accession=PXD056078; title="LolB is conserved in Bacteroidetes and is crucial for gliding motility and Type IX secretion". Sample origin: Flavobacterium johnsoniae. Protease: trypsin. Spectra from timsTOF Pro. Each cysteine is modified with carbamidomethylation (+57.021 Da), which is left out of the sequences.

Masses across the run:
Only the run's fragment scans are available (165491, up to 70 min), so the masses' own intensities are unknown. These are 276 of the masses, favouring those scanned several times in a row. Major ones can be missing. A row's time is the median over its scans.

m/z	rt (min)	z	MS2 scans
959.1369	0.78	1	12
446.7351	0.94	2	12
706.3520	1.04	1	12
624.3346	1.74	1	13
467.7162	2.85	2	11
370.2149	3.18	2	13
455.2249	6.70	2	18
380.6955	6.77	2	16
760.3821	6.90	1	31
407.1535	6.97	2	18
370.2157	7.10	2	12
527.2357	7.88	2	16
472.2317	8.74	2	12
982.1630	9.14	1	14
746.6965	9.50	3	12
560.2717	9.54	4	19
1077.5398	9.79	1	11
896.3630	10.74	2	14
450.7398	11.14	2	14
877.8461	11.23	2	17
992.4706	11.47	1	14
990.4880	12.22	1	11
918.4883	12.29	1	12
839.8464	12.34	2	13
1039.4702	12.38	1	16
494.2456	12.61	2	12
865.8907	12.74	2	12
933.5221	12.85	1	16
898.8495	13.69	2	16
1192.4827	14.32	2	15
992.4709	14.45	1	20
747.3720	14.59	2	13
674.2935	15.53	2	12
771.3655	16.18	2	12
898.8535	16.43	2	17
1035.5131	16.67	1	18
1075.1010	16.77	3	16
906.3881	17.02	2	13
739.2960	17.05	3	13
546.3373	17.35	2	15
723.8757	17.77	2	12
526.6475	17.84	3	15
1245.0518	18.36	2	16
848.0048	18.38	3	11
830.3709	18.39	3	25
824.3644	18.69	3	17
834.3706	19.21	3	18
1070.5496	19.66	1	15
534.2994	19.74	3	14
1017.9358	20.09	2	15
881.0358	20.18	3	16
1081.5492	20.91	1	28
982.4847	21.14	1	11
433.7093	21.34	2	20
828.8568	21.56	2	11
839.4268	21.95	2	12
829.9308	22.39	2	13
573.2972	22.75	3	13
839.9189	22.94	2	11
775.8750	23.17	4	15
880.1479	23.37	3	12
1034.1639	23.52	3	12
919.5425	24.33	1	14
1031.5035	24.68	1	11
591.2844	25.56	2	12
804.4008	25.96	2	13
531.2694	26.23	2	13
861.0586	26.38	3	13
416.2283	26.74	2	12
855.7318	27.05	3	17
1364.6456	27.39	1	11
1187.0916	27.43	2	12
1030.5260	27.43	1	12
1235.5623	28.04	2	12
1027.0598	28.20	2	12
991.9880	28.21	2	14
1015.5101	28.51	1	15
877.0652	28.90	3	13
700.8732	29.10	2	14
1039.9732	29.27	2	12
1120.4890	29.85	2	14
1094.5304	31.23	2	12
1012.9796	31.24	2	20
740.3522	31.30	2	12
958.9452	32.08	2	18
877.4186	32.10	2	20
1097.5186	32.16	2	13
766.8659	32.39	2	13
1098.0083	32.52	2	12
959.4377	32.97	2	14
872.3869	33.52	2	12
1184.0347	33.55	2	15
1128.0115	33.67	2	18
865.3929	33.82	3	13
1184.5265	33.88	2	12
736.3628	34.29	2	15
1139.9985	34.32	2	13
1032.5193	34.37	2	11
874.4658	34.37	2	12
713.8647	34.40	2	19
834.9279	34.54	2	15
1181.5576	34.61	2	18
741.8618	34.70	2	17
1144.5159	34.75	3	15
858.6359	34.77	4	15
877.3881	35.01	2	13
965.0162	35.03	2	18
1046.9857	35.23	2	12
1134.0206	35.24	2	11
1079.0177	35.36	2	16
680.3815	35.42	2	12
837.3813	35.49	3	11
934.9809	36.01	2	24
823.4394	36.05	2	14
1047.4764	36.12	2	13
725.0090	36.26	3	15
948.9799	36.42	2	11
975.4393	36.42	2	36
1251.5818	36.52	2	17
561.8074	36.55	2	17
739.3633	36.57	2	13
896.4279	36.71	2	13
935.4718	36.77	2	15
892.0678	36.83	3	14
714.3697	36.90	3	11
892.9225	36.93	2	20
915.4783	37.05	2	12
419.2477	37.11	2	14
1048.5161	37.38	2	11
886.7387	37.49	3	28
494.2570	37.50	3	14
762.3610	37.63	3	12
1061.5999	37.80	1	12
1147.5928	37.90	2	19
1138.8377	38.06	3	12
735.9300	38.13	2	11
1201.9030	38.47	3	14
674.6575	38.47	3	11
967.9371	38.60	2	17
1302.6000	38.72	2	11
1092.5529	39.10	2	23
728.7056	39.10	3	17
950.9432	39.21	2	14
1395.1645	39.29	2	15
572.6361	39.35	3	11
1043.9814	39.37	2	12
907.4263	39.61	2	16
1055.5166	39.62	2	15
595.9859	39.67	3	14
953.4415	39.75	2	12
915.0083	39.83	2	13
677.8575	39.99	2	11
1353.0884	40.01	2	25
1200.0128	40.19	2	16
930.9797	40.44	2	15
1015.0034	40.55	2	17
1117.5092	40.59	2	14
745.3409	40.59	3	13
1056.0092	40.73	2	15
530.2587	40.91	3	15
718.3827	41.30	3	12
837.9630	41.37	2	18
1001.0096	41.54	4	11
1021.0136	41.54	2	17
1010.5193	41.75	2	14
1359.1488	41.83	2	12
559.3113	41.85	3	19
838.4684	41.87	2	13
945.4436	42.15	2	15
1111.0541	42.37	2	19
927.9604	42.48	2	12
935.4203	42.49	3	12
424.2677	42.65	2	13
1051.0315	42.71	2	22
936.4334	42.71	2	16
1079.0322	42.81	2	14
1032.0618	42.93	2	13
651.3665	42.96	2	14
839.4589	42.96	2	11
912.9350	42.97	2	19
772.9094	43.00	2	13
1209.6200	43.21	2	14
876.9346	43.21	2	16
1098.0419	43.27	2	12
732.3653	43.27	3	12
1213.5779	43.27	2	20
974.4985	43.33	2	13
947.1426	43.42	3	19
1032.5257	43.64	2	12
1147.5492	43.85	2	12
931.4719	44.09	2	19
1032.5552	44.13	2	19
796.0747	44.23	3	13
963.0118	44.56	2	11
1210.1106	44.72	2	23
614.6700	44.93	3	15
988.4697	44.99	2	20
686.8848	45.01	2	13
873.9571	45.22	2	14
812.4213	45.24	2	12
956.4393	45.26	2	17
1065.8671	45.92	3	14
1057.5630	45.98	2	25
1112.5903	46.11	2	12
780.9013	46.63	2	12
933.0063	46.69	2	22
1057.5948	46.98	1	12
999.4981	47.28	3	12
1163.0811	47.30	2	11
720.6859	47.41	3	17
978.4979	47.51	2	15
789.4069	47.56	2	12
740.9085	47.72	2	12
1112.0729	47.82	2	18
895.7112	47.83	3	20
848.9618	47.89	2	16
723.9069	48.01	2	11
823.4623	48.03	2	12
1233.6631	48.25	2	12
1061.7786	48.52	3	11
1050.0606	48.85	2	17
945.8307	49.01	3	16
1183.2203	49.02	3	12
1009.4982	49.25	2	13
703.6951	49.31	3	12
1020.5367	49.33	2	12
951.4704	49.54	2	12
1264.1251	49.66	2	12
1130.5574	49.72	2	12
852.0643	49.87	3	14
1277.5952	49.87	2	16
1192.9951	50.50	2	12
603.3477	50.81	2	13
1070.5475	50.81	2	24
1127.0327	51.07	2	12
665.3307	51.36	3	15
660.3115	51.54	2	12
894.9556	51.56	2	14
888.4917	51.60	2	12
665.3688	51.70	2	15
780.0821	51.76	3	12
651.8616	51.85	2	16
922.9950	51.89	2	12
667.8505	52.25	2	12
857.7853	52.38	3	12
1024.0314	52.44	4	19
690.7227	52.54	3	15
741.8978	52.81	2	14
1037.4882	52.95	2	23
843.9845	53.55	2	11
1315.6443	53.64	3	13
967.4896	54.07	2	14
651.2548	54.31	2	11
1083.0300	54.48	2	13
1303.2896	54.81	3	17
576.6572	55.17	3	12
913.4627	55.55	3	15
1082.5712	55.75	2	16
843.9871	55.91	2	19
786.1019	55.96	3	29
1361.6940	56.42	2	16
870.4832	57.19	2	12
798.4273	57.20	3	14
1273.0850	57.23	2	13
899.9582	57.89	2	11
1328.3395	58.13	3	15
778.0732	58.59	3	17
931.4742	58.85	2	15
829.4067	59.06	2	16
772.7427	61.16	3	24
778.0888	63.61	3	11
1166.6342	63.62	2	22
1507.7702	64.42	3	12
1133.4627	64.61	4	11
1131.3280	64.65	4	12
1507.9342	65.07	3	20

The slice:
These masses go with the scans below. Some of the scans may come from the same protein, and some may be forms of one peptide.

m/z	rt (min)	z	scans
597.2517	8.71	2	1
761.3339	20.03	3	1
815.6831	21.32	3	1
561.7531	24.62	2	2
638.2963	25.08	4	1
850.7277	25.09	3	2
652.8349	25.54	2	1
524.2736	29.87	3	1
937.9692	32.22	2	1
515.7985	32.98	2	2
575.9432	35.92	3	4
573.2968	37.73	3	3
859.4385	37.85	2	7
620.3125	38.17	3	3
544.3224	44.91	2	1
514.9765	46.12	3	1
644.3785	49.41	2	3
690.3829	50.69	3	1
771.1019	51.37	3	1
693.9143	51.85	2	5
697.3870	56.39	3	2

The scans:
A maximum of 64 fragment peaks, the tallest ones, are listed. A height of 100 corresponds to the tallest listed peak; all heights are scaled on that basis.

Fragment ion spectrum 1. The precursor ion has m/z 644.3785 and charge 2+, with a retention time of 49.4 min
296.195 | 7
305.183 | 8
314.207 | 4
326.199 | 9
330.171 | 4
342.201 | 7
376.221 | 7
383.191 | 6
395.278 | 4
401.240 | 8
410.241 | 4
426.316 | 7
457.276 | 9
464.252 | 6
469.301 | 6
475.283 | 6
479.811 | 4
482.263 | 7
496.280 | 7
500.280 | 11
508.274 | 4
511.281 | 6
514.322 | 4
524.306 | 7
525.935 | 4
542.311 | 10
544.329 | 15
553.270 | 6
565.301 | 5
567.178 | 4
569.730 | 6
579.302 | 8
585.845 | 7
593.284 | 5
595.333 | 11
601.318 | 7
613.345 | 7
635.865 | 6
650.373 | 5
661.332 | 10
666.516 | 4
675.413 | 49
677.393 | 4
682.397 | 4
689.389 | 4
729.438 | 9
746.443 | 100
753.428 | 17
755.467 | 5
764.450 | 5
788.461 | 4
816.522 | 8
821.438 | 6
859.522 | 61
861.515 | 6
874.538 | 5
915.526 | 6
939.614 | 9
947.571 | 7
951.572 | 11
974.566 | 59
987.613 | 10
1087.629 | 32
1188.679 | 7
Matched peaks:
305.183 y3
376.221 y4
475.283 y5
675.413 y7
746.443 y8
859.522 y9
974.566 y10
1087.629 y11
544.329 y11^2
1188.679 y12
314.207 b3
542.311 b5
613.345 b6
457.276 y5-H2O
585.845 y12-H2O^2
296.195 b3-H2O
524.306 b5-H2O
514.322 a5
635.865 p-NH3^2
342.201 int(LDL)
Proposed sequence: VTLDLASLVAGTK
Chance of being right: 99%
Source protein: ATPase AAA-2 domain protein (Fjoh_2583, A5FGR7)

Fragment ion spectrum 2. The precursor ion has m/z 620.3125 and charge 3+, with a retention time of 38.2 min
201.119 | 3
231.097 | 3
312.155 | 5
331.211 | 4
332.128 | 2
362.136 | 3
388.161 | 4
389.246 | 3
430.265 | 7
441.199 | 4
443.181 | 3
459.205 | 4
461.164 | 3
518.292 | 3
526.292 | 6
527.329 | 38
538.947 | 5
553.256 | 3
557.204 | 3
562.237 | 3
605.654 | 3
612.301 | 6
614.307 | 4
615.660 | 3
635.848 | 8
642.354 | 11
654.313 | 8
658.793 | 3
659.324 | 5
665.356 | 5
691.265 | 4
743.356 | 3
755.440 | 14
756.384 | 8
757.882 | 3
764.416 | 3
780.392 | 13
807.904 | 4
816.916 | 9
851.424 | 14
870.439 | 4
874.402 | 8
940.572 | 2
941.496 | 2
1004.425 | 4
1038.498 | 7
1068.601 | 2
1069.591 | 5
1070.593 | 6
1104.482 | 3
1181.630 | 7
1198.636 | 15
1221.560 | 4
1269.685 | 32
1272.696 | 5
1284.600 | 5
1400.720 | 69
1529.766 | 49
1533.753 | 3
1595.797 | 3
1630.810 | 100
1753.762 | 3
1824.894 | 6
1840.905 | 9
Matched peaks:
331.211 y3
527.329 y5
642.354 y6
755.440 y7
940.572 y9
1069.591 y10
1198.636 y11
1269.685 y12
1400.720 y13
1529.766 y14
1630.810 y15
459.205 b4
1104.482 b10
526.292 y10-H2O^2
1181.630 y11-NH3
756.384 y14-H2O^2
312.155 b3-H2O
441.199 b4-H2O
614.307 p-H2O^3
231.097 int(TE)
332.128 int(EMA)
362.136 int(TEM)
Proposed sequence: DLTEMAEEGKLDPVVGR
Chance of being right: 99%
Source protein: ATPase AAA-2 domain protein (Fjoh_2583, A5FGR7)

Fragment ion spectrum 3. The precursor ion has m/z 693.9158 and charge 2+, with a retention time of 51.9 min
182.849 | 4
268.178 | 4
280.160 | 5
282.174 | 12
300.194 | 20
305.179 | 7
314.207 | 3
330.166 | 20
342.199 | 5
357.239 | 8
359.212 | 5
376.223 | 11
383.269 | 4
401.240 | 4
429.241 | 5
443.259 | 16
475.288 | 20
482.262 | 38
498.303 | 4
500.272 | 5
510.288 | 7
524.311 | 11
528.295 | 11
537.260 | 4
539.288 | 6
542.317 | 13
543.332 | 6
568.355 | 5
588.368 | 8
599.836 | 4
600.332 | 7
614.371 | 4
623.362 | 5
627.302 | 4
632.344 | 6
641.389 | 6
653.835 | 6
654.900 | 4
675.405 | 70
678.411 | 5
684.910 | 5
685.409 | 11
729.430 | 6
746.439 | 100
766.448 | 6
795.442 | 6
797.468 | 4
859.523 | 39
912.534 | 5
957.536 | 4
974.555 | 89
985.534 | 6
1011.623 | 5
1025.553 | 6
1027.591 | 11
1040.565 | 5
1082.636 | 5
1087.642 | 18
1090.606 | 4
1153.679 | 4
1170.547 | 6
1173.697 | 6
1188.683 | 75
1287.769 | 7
Compared with scan 1, this peptide measures about 99.07 Da heavier. The peaks in common include that scan's y4, y5, y7, y8, y9, y10, y11 and y12. Moved by the same mass: scan 1's b5 to 641.389 (b6 here).
Matched peaks:
305.179 y3
376.223 y4
475.288 y5
588.368 y6
675.405 y7
746.439 y8
859.523 y9
974.555 y10
1087.642 y11
1188.683 y12
1287.769 y13
300.194 b3
528.295 b5
641.389 b6
912.534 b9
1011.623 b10
1082.636 b11
957.536 y10-NH3
510.288 b5-H2O
684.910 p-H2O^2
685.409 p-NH3^2
314.207 int(VTL)
330.166 int(TLD)
Proposed sequence: VVTLDLASLVAGTK
Chance of being right: 99%
Source protein: ATPase AAA-2 domain protein (Fjoh_2583, A5FGR7)

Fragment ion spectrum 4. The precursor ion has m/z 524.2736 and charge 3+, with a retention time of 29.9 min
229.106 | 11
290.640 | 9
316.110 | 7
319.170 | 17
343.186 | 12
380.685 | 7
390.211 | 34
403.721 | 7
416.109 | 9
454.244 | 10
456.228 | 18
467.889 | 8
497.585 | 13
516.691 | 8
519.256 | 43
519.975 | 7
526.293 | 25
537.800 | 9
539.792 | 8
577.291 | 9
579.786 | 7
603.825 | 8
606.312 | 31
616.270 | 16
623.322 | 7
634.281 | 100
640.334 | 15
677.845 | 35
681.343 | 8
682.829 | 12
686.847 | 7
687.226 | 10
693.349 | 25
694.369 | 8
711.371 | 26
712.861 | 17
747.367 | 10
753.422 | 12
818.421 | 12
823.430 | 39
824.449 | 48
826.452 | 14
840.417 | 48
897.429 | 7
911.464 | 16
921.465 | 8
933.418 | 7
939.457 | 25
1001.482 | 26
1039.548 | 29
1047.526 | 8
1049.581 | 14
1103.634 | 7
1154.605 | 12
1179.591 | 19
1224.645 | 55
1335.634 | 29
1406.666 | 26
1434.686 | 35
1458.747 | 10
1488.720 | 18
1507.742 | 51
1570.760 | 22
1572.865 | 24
Matched peaks:
319.170 y3
390.211 y4
519.256 y5
634.281 y6
747.367 y7
933.418 y9
623.322 y12^2
753.422 b7
824.449 b8
616.270 y6-H2O
403.721 b8-H2O^2
640.334 int(PDKAID)
Proposed sequence: LPDKAIDALDEAGSR
Chance of being right: 99%
Source protein: ATPase AAA-2 domain protein (Fjoh_2583, A5FGR7)

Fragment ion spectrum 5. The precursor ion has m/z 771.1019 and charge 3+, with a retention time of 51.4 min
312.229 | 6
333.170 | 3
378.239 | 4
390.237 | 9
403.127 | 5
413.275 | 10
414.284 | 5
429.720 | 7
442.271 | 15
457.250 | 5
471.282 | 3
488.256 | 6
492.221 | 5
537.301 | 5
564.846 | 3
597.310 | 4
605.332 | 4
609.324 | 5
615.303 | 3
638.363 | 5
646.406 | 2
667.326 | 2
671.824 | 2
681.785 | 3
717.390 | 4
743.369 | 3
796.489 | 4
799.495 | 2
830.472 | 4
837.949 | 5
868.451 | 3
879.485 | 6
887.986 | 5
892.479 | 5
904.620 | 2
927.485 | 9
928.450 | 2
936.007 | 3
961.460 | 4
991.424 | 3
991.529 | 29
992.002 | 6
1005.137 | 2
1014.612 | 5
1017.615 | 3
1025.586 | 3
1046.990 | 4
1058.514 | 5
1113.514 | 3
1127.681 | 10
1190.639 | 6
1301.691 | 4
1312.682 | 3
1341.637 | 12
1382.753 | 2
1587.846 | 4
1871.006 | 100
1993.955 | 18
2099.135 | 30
Matched peaks:
390.237 y3
717.390 y6
830.472 y7
1014.612 y9
1127.681 y10
1871.006 y17
936.007 y17^2
2099.135 y19
312.229 b3
1025.586 b19^2
927.485 y17-NH3^2
991.529 y18-H2O^2
992.002 y18-NH3^2
Proposed sequence: VIVEPTSVEETIAILNNVKDK
Chance of being right: 90%
Source protein: ATPase AAA-2 domain protein (Fjoh_2583, A5FGR7)

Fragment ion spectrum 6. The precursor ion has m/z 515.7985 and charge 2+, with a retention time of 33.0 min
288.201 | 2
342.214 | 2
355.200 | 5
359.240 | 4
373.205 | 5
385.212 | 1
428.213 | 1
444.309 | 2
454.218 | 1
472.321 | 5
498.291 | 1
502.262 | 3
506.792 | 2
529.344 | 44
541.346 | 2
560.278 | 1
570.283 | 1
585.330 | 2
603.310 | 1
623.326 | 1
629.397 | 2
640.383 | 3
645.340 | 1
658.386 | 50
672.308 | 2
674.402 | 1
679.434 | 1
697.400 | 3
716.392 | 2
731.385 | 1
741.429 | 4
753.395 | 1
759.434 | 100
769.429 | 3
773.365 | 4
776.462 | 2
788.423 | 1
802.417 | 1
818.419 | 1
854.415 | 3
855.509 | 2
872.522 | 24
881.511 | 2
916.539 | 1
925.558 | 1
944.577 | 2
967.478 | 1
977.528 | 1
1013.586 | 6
Matched peaks:
288.201 y2
359.240 y3
472.321 y4
529.344 y5
658.386 y6
759.434 y7
872.522 y8
373.205 b4
342.214 y3-NH3
640.383 y6-H2O
741.429 y7-H2O
925.558 y9-H2O
355.200 b4-H2O
506.792 p-H2O^2
Proposed sequence: SAITEGLALR
Chance of being right: 99%
Source protein: ATPase AAA-2 domain protein (Fjoh_2583, A5FGR7)

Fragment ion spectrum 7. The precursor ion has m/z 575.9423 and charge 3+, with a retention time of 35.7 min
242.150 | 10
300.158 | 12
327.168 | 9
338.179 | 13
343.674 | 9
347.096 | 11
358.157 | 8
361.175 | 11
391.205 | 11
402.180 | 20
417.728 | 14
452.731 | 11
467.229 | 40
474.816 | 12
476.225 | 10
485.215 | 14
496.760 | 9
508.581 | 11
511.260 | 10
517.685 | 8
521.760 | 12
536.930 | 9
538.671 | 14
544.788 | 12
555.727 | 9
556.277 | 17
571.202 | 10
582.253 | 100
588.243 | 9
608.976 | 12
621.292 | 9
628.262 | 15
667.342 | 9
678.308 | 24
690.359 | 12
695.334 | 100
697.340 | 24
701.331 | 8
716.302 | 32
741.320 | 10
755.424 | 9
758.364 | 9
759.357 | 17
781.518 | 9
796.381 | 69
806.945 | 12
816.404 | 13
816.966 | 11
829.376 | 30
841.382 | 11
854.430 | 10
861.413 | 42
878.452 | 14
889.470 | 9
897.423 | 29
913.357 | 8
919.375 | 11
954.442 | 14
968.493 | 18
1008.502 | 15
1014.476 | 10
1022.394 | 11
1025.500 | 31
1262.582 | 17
Matched peaks:
338.179 y2
467.229 y3
582.253 y4
695.334 y5
796.381 y6
897.423 y7
1025.500 y9
300.158 b3
588.243 b5
701.331 b6
758.364 b7
829.376 b8
678.308 y5-NH3
476.225 y8-NH3^2
741.320 b7-NH3
1014.476 b10-NH3
242.150 int(IQ)
402.180 int(IQC)
Proposed sequence: GEIQCIGATTLDEYR
Chance of being right: 99%
Source protein: ATPase AAA-2 domain protein (Fjoh_2583, A5FGR7)

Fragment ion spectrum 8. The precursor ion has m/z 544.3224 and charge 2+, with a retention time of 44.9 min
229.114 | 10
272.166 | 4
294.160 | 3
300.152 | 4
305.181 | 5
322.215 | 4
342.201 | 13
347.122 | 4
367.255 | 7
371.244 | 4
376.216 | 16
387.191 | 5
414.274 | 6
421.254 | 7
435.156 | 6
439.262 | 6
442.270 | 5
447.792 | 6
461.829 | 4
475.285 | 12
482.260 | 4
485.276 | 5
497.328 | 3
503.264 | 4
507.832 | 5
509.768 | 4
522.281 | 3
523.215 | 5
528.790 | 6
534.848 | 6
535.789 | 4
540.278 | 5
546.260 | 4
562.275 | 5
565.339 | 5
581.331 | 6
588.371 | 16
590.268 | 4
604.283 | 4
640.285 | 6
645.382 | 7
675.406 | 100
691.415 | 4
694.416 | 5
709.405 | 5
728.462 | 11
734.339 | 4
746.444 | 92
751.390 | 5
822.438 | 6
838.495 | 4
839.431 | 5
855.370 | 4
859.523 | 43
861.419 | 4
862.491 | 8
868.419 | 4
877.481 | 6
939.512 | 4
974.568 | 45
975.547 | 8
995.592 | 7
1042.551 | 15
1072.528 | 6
Relative to scan 1, this peptide measures about 200.11 Da lighter. Shared peaks include scan 1's y3, y4, y5, y7, y8, y9 and y10. Shifted by that mass: scan 1's b5 to 342.201 (b3 here).
Matched peaks:
305.181 y3
376.216 y4
475.285 y5
588.371 y6
675.406 y7
746.444 y8
859.523 y9
974.568 y10
229.114 b2
342.201 b3
421.254 y9-H2O^2
482.260 b5-H2O
694.416 b7-H2O
300.152 int(DLA)
Proposed sequence: LDLASLVAGTK
Chance of being right: 99%
Source protein: ATPase AAA-2 domain protein (Fjoh_2583, A5FGR7)

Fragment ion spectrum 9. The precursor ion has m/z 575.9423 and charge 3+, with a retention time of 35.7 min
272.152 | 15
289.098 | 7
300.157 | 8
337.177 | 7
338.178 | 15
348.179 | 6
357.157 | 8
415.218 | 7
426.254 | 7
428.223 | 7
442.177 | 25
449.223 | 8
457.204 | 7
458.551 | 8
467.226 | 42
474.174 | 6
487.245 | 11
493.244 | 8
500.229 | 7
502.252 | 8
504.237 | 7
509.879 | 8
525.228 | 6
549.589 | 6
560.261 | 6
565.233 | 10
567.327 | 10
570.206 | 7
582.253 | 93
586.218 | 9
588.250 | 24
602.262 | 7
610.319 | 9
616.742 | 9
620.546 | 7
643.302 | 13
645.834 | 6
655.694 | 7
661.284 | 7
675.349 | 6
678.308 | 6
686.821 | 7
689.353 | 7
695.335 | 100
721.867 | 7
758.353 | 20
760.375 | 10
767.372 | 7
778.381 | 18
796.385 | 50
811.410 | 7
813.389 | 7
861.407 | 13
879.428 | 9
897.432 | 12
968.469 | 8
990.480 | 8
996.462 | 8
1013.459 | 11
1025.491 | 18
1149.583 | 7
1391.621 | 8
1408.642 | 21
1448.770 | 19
The same precursor as scan 7 and at about the same time. Recurring here: scan 7's b5, b7, y3, y4, y5, y6, y7 and y9.
Matched peaks:
467.226 y3
582.253 y4
695.335 y5
796.385 y6
897.432 y7
449.223 y7^2
968.469 y8
1025.491 y9
300.157 b3
588.250 b5
758.353 b7
565.233 y4-NH3
678.308 y5-NH3
778.381 y6-H2O
879.428 y7-H2O
1408.642 y12-H2O
289.098 int(QC)
Proposed sequence: GEIQCIGATTLDEYR
Chance of being right: 99%
Source protein: ATPase AAA-2 domain protein (Fjoh_2583, A5FGR7)

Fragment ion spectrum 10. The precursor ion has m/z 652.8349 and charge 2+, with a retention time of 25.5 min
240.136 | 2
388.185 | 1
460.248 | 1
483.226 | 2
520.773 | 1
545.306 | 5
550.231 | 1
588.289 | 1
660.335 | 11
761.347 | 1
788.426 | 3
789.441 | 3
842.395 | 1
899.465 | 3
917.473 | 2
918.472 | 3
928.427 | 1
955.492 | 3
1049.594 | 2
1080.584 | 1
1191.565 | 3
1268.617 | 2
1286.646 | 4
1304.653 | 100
Matched peaks:
545.306 y5
660.335 y6
788.426 y7
917.473 y8
388.185 b3
899.465 y8-H2O
1304.653 p
918.472 y8 isotope
Proposed sequence: (-17.03)-QYIEKDGALER
Chance of being right: 90%
Source protein: ATPase AAA-2 domain protein (Fjoh_2583, A5FGR7)

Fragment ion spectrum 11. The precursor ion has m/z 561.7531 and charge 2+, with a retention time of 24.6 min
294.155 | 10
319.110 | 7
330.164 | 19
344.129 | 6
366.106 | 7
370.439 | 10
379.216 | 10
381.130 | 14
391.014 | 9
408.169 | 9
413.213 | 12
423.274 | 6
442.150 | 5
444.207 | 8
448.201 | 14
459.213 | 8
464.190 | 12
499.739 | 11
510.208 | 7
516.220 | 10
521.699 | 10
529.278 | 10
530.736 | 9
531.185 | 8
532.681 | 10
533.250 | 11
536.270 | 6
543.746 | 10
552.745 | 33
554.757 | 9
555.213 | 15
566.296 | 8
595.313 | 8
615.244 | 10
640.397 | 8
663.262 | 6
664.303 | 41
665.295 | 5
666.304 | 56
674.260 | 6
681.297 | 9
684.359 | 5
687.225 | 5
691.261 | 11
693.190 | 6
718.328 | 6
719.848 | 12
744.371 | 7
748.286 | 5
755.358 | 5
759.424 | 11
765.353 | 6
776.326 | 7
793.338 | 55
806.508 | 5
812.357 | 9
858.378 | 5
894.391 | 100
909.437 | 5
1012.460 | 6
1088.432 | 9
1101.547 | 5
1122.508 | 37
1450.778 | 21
Compared with scan 2, the neutral mass is about 736.42 Da lighter. Shared peaks include that scan's b4. Shifted by that mass: scan 2's y12 to 533.250 (y5 here), y13 to 664.303 (y6 here), y14 to 793.338 (y7 here), y15 to 894.391 (y8 here).
Matched peaks:
533.250 y5
664.303 y6
793.338 y7
894.391 y8
330.164 b3
459.213 b4
444.207 y4-H2O
516.220 y5-NH3
776.326 y7-NH3
552.745 p-H2O^2
Proposed sequence: DLTEMAEEGK
Chance of being right: 90%
Source protein: ATPase AAA-2 domain protein (Fjoh_2583, A5FGR7)

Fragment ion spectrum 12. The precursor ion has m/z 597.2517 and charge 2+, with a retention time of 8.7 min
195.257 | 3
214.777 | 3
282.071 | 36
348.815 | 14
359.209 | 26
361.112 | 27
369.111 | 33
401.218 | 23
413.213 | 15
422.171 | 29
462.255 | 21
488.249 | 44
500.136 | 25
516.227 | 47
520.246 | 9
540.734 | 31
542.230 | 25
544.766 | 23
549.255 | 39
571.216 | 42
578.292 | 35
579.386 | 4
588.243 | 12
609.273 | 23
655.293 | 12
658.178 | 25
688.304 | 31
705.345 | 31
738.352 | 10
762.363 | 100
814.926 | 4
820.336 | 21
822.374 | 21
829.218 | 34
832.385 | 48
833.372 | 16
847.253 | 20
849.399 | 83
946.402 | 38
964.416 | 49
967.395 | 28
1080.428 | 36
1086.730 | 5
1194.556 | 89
Matched peaks:
462.255 y4
705.345 y6
762.363 y7
849.399 y8
964.416 y9
688.304 y6-NH3
946.402 y9-H2O
588.243 p-H2O^2
Proposed sequence: NDDSGQDDSLK
Chance of being right: 99%
Source protein: ATPase AAA-2 domain protein (Fjoh_2583, A5FGR7)

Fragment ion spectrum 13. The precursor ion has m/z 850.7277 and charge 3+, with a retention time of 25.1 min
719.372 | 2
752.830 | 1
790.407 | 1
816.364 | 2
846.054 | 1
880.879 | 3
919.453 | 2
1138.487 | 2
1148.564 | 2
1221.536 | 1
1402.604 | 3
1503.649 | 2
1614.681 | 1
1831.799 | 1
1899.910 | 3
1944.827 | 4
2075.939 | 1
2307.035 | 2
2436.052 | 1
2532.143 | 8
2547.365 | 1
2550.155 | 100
Matched peaks:
719.372 y6
790.407 y7
919.453 y8
1148.564 y10
1899.910 y16
2307.035 y19
1138.487 b9
1402.604 b11
1503.649 b12
816.364 b13^2
880.879 b14^2
1831.799 b15
1221.536 b10-H2O
1614.681 b13-NH3
2550.155 p
Proposed sequence: DKYEDHHNVTYTQEAIEACVK
Chance of being right: 90%
Source protein: ATPase AAA-2 domain protein (Fjoh_2583, A5FGR7)

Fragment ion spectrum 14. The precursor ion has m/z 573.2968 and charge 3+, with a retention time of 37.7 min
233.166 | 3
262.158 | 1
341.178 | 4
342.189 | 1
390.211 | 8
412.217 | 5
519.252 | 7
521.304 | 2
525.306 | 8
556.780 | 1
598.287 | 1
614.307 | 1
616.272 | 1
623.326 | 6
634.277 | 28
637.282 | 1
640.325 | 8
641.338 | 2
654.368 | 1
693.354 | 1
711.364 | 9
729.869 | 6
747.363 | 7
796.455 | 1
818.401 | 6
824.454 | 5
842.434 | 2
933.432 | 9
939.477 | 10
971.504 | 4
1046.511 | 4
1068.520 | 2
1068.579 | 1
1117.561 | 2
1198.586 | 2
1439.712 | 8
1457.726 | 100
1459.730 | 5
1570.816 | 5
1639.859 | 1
Against scan 4, this peptide measures about 147.07 Da heavier. The peaks in common include that scan's y4, y5, y6, y7, y9 and y12^2.
Matched peaks:
390.211 y4
519.252 y5
634.277 y6
747.363 y7
818.401 y8
933.432 y9
1046.511 y10
1117.561 y11
623.326 y12^2
1457.726 y14
1570.816 y15
616.272 y6-H2O
654.368 b6-H2O
1439.712 b14-NH3
233.166 a2
412.217 int(PDKA)
525.306 int(PDKAI)
Proposed sequence: FLPDKAIDALDEAGSR
Chance of being right: 99%
Source protein: ATPase AAA-2 domain protein (Fjoh_2583, A5FGR7)

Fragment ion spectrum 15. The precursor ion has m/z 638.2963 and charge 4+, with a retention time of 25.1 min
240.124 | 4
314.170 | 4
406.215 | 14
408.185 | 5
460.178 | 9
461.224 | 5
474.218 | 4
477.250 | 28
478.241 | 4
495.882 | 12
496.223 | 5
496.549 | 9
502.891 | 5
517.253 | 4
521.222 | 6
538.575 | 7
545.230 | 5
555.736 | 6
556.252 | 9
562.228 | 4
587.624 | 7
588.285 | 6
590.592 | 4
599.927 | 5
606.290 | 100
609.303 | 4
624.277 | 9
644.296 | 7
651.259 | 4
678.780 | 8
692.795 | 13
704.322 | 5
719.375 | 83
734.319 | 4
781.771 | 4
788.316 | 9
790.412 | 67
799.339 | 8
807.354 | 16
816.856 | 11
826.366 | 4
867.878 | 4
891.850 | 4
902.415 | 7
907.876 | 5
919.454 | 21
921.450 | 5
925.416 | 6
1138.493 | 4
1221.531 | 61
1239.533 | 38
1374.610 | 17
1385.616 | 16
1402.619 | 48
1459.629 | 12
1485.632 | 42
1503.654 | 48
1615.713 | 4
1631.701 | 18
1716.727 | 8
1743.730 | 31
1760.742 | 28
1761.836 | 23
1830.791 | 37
The same neutral mass as scan 13, at another charge and at about the same time. Recurring here: that scan's b9, b11, b12, y6, y7 and y8.
Matched peaks:
406.215 y3
477.250 y4
606.290 y5
719.375 y6
790.412 y7
919.454 y8
588.285 y15^3
651.259 b5
788.316 b6
1138.493 b9
1239.533 b10
1402.619 b11
1503.654 b12
1631.701 b13
1760.742 b14
902.415 y8-NH3
1221.531 b10-H2O
692.795 b11-H2O^2
1485.632 b12-H2O
807.354 b13-H2O^2
1743.730 b14-NH3
907.876 b15-NH3^2
1374.610 a11
314.170 int(EAI)
Proposed sequence: DKYEDHHNVTYTQEAIEACVK
Chance of being right: 99%
Source protein: ATPase AAA-2 domain protein (Fjoh_2583, A5FGR7)

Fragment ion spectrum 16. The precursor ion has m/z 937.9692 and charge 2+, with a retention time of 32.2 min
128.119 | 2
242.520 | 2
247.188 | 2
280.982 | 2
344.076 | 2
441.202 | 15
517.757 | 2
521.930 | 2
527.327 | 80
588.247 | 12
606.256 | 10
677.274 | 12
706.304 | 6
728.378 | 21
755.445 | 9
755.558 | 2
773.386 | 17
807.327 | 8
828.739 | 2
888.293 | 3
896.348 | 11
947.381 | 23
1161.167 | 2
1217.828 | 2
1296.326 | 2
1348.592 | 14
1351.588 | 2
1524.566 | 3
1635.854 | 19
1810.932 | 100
Matched peaks:
527.327 y5
755.445 y7
773.386 y14^2
606.256 b5
677.274 b6
1348.592 b12
441.202 b4-H2O
Proposed sequence: DLTEM(+15.99)AEEGKLDPVVGR
Chance of being right: 90%
Source protein: ATPase AAA-2 domain protein (Fjoh_2583, A5FGR7)

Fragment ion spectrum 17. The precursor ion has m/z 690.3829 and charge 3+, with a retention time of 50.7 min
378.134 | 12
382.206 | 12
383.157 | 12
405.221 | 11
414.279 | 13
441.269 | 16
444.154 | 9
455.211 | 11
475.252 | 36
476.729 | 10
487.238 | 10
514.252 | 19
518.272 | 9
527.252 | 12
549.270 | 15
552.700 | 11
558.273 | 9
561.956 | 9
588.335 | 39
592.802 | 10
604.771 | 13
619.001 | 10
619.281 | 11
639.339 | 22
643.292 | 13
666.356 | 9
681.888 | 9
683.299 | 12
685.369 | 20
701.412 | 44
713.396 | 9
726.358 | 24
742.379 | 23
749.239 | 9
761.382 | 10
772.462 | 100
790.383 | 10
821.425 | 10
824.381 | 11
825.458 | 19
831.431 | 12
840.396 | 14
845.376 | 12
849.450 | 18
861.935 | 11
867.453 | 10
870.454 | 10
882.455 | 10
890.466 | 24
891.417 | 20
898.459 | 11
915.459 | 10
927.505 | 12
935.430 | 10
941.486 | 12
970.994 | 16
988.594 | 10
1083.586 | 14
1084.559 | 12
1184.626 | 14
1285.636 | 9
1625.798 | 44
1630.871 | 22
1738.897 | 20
Matched peaks:
475.252 y4
588.335 y5
701.412 y6
772.462 y7
441.269 b4
825.458 b8
1184.626 b11
870.454 y16-H2O^2
514.252 int(PTSVE)
643.292 int(PTSVEE)
Proposed sequence: VIVEPTSVEETIAILNN(+0.98)VK
Chance of being right: 30%
Close rivals: VIVEPTSVEETIAILN(+0.98)NVK, 30%
The site of the modification is ambiguous.
Source protein: ATPase AAA-2 domain protein (Fjoh_2583, A5FGR7), if the peptide is right

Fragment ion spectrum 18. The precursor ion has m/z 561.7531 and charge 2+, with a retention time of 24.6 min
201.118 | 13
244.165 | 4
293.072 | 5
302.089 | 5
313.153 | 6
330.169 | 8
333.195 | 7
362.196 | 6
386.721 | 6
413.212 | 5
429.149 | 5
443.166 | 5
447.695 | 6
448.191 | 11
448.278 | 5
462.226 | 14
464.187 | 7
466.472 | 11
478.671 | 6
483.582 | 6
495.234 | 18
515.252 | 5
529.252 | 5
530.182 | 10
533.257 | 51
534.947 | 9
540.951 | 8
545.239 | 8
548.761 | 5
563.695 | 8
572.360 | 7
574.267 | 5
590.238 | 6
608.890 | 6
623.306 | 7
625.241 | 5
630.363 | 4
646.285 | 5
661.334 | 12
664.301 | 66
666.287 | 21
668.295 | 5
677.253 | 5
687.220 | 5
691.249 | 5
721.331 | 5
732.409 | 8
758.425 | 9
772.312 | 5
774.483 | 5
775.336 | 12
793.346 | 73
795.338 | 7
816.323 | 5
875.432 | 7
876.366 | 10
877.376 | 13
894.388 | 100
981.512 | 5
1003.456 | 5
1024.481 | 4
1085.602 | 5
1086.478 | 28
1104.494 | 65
The same precursor as scan 11 and at about the same time. Shared peaks include scan 11's b3, y5, y6, y7 and y8.
Matched peaks:
462.226 y4
533.257 y5
664.301 y6
793.346 y7
894.388 y8
447.695 y8^2
330.169 b3
590.238 b5
515.252 y5-H2O
646.285 y6-H2O
775.336 y7-H2O
876.366 y8-H2O
877.376 y8-NH3
495.234 y9-H2O^2
772.312 b7-H2O
Proposed sequence: DLTEMAEEGK
Chance of being right: 99%
Source protein: ATPase AAA-2 domain protein (Fjoh_2583, A5FGR7)

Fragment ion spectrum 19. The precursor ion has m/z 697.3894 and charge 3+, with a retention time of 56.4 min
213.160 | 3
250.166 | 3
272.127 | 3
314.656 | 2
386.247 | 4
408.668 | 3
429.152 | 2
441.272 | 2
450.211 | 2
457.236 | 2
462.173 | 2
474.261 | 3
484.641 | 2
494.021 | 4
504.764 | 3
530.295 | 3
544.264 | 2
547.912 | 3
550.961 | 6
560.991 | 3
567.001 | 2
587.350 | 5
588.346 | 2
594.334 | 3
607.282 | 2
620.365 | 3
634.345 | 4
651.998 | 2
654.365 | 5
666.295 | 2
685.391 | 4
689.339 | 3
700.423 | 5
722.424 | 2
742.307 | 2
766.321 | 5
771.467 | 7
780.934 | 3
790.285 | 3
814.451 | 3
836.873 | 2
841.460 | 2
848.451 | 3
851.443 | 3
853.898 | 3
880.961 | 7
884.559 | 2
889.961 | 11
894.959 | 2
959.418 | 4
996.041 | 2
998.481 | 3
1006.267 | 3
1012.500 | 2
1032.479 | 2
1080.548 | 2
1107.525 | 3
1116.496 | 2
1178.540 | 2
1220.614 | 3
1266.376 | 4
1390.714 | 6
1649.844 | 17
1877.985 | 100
Matched peaks:
474.261 y4
587.350 y5
700.423 y6
771.467 y7
386.247 y7^2
884.559 y8
1649.844 y15
889.961 y16^2
1877.985 y17
996.041 y18^2
213.160 b2
441.272 b4
1390.714 b13
457.236 y4-NH3
880.961 y16-H2O^2
Proposed sequence: VIVEPTSVEETIAILNNVK with a sodium ion in place of a proton (+21.982 Da); the site is not settled
Chance of being right: 90%
Source protein: ATPase AAA-2 domain protein (Fjoh_2583, A5FGR7)

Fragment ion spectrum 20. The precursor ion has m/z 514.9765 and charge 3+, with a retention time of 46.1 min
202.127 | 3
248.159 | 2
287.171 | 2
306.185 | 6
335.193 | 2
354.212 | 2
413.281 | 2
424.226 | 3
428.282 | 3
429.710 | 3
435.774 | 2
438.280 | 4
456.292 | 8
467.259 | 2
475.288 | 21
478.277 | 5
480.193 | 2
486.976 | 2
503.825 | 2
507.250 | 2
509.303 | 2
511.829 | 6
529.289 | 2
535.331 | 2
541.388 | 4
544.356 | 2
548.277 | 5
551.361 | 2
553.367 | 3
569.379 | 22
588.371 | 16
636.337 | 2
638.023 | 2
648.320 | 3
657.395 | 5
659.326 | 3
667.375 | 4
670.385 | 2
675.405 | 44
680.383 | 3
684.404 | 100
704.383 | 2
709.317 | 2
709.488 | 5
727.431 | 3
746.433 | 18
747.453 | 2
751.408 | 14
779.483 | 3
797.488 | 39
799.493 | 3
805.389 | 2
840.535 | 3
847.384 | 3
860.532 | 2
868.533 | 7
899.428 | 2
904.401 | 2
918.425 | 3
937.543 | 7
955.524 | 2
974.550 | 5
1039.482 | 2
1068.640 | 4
Relative to scan 3, this peptide measures about 156.09 Da heavier. The peaks in common include scan 3's y5, y6, y7, y8 and y10. Moved by the same mass: that scan's b3 to 456.292 (b4 here), b6 to 797.488 (b7 here), b9 to 1068.640 (b10 here).
Matched peaks:
248.159 y2
475.288 y5
588.371 y6
675.405 y7
746.433 y8
974.550 y10
456.292 b4
569.379 b5
684.404 b6
797.488 b7
868.533 b8
478.277 b9^2
1068.640 b10
287.171 y3-H2O
657.395 y7-H2O
438.280 b4-H2O
551.361 b5-H2O
667.375 b6-NH3
779.483 b7-H2O
937.543 b9-H2O
840.535 a8
509.303 p-NH3^3
Proposed sequence: RVVTLDLASLVAGTK
Chance of being right: 99%
Source protein: ATPase AAA-2 domain protein (Fjoh_2583, A5FGR7)

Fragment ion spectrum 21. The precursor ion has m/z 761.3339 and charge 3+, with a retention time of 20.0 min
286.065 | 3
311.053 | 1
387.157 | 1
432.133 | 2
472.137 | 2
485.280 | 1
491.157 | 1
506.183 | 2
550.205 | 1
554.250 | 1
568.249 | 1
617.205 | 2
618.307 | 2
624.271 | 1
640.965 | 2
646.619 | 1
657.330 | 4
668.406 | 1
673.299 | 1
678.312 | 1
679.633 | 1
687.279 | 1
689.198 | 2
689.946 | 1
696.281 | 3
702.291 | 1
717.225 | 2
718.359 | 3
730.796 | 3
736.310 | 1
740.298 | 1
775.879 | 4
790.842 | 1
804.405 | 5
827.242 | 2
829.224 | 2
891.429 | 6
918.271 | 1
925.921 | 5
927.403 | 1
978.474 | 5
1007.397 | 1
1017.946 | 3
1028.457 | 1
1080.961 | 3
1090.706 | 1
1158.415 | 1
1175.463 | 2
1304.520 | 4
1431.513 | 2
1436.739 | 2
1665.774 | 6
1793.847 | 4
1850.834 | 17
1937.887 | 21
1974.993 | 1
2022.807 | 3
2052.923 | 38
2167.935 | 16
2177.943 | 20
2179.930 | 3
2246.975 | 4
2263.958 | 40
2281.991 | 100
Relative to scan 12, the neutral mass is about 1088.49 Da heavier. Moved by the same mass: that scan's y6 to 1793.847 (y16 here), y7 to 1850.834 (y17 here), y8 to 1937.887 (y18 here), y9 to 2052.923 (y19 here).
Matched peaks:
657.330 y6
804.405 y7
891.429 y8
978.474 y9
554.250 y10^2
618.307 y11^2
718.359 y13^2
775.879 y14^2
1665.774 y15
1793.847 y16
1850.834 y17
925.921 y17^2
1937.887 y18
2052.923 y19
2167.935 y20
432.133 b4
617.205 b6
1175.463 b11
1304.520 b12
696.281 b13^2
1017.946 y19-H2O^2
472.137 b5-NH3
687.279 b13-H2O^2
730.796 b14-H2O^2
2281.991 p
Proposed sequence: NDDSGQDDSLKESSFNNPANK
Chance of being right: 99%
Source protein: ATPase AAA-2 domain protein (Fjoh_2583, A5FGR7)

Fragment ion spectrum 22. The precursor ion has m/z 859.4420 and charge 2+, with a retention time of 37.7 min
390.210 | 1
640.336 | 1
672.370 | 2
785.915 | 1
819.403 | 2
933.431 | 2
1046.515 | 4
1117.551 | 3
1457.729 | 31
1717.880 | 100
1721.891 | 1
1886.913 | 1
The same neutral mass as scan 14, in a different charge state and at about the same time. Recurring here: scan 14's y4, y9, y10, y11 and y14.
Matched peaks:
390.210 y4
933.431 y9
1046.515 y10
1117.551 y11
1457.729 y14
785.915 y15^2
672.370 b6
1717.880 p
640.336 int(PDKAID)
Proposed sequence: FLPDKAIDALDEAGSR
Chance of being right: 90%
Source protein: ATPase AAA-2 domain protein (Fjoh_2583, A5FGR7)

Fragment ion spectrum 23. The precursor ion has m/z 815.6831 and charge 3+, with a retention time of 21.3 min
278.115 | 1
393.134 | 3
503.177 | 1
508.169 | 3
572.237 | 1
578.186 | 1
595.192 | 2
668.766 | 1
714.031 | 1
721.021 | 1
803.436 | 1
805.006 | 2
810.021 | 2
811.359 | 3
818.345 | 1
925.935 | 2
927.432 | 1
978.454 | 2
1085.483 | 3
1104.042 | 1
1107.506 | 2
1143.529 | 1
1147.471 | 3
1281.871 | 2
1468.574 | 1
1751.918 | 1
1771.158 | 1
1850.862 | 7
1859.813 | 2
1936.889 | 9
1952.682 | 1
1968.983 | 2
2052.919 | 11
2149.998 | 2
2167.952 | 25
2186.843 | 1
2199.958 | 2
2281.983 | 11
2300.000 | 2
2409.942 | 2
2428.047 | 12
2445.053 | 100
Relative to scan 21, this peptide measures about 163.05 Da heavier. Recurring here: that scan's y9, y17, y17^2, y19 and y20. Shifted by that mass: scan 21's b4 to 595.192 (b5 here).
Matched peaks:
978.454 y9
1107.506 y10
1850.862 y17
925.935 y17^2
2052.919 y19
2167.952 y20
2281.983 y21
278.115 b2
393.134 b3
508.169 b4
595.192 b5
810.021 p-NH3^3
2445.053 p
Proposed sequence: YNDDSGQDDSLKESSFNNPANK
Chance of being right: 90%
Source protein: ATPase AAA-2 domain protein (Fjoh_2583, A5FGR7)

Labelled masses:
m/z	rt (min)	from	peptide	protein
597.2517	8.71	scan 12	NDDSGQDDSLK	ATPase AAA-2 domain protein (A5FGR7)
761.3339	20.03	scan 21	NDDSGQDDSLKESSFNNPANK	ATPase AAA-2 domain protein (A5FGR7)
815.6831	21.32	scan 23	YNDDSGQDDSLKESSFNNPANK	ATPase AAA-2 domain protein (A5FGR7)
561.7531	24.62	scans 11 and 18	DLTEMAEEGK	ATPase AAA-2 domain protein (A5FGR7)
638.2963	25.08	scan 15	DKYEDHHNVTYTQEAIEACVK	ATPase AAA-2 domain protein (A5FGR7)
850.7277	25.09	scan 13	DKYEDHHNVTYTQEAIEACVK	ATPase AAA-2 domain protein (A5FGR7)
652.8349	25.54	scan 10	(-17.03)-QYIEKDGALER	ATPase AAA-2 domain protein (A5FGR7)
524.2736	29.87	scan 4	LPDKAIDALDEAGSR	ATPase AAA-2 domain protein (A5FGR7)
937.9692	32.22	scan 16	DLTEM(+15.99)AEEGKLDPVVGR	ATPase AAA-2 domain protein (A5FGR7)
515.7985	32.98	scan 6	SAITEGLALR	ATPase AAA-2 domain protein (A5FGR7)
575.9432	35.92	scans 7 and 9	GEIQCIGATTLDEYR	ATPase AAA-2 domain protein (A5FGR7)
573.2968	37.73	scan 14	FLPDKAIDALDEAGSR	ATPase AAA-2 domain protein (A5FGR7)
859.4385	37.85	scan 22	FLPDKAIDALDEAGSR	ATPase AAA-2 domain protein (A5FGR7)
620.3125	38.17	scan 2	DLTEMAEEGKLDPVVGR	ATPase AAA-2 domain protein (A5FGR7)
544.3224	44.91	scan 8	LDLASLVAGTK	ATPase AAA-2 domain protein (A5FGR7)
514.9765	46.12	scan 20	RVVTLDLASLVAGTK	ATPase AAA-2 domain protein (A5FGR7)
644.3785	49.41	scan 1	VTLDLASLVAGTK	ATPase AAA-2 domain protein (A5FGR7)
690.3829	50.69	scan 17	VIVEPTSVEETIAILNN(+0.98)VK (only a guess)	ATPase AAA-2 domain protein (A5FGR7), if the peptide is right
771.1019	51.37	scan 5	VIVEPTSVEETIAILNNVKDK	ATPase AAA-2 domain protein (A5FGR7)
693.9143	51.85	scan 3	VVTLDLASLVAGTK	ATPase AAA-2 domain protein (A5FGR7)
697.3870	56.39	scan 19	VIVEPTSVEETIAILNNVK plus a sodium ion in place of a proton (+21.982 Da), site not determined	ATPase AAA-2 domain protein (A5FGR7)

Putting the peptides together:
- Scans 1, 2, 3, 4, 5, 6, 7, 8, 9, 10, 11, 12, 13, 14, 15, 16, 18, 19, 20, 21, 22 and 23: 17 peptides of ATPase AAA-2 domain protein (Fjoh_2583, A5FGR7). These scans cover residues 162-183, 199-215, 245-254, 268-282, 337-362, 367-406 and 416-431 of its 848 residues. Scan 17 may belong here too.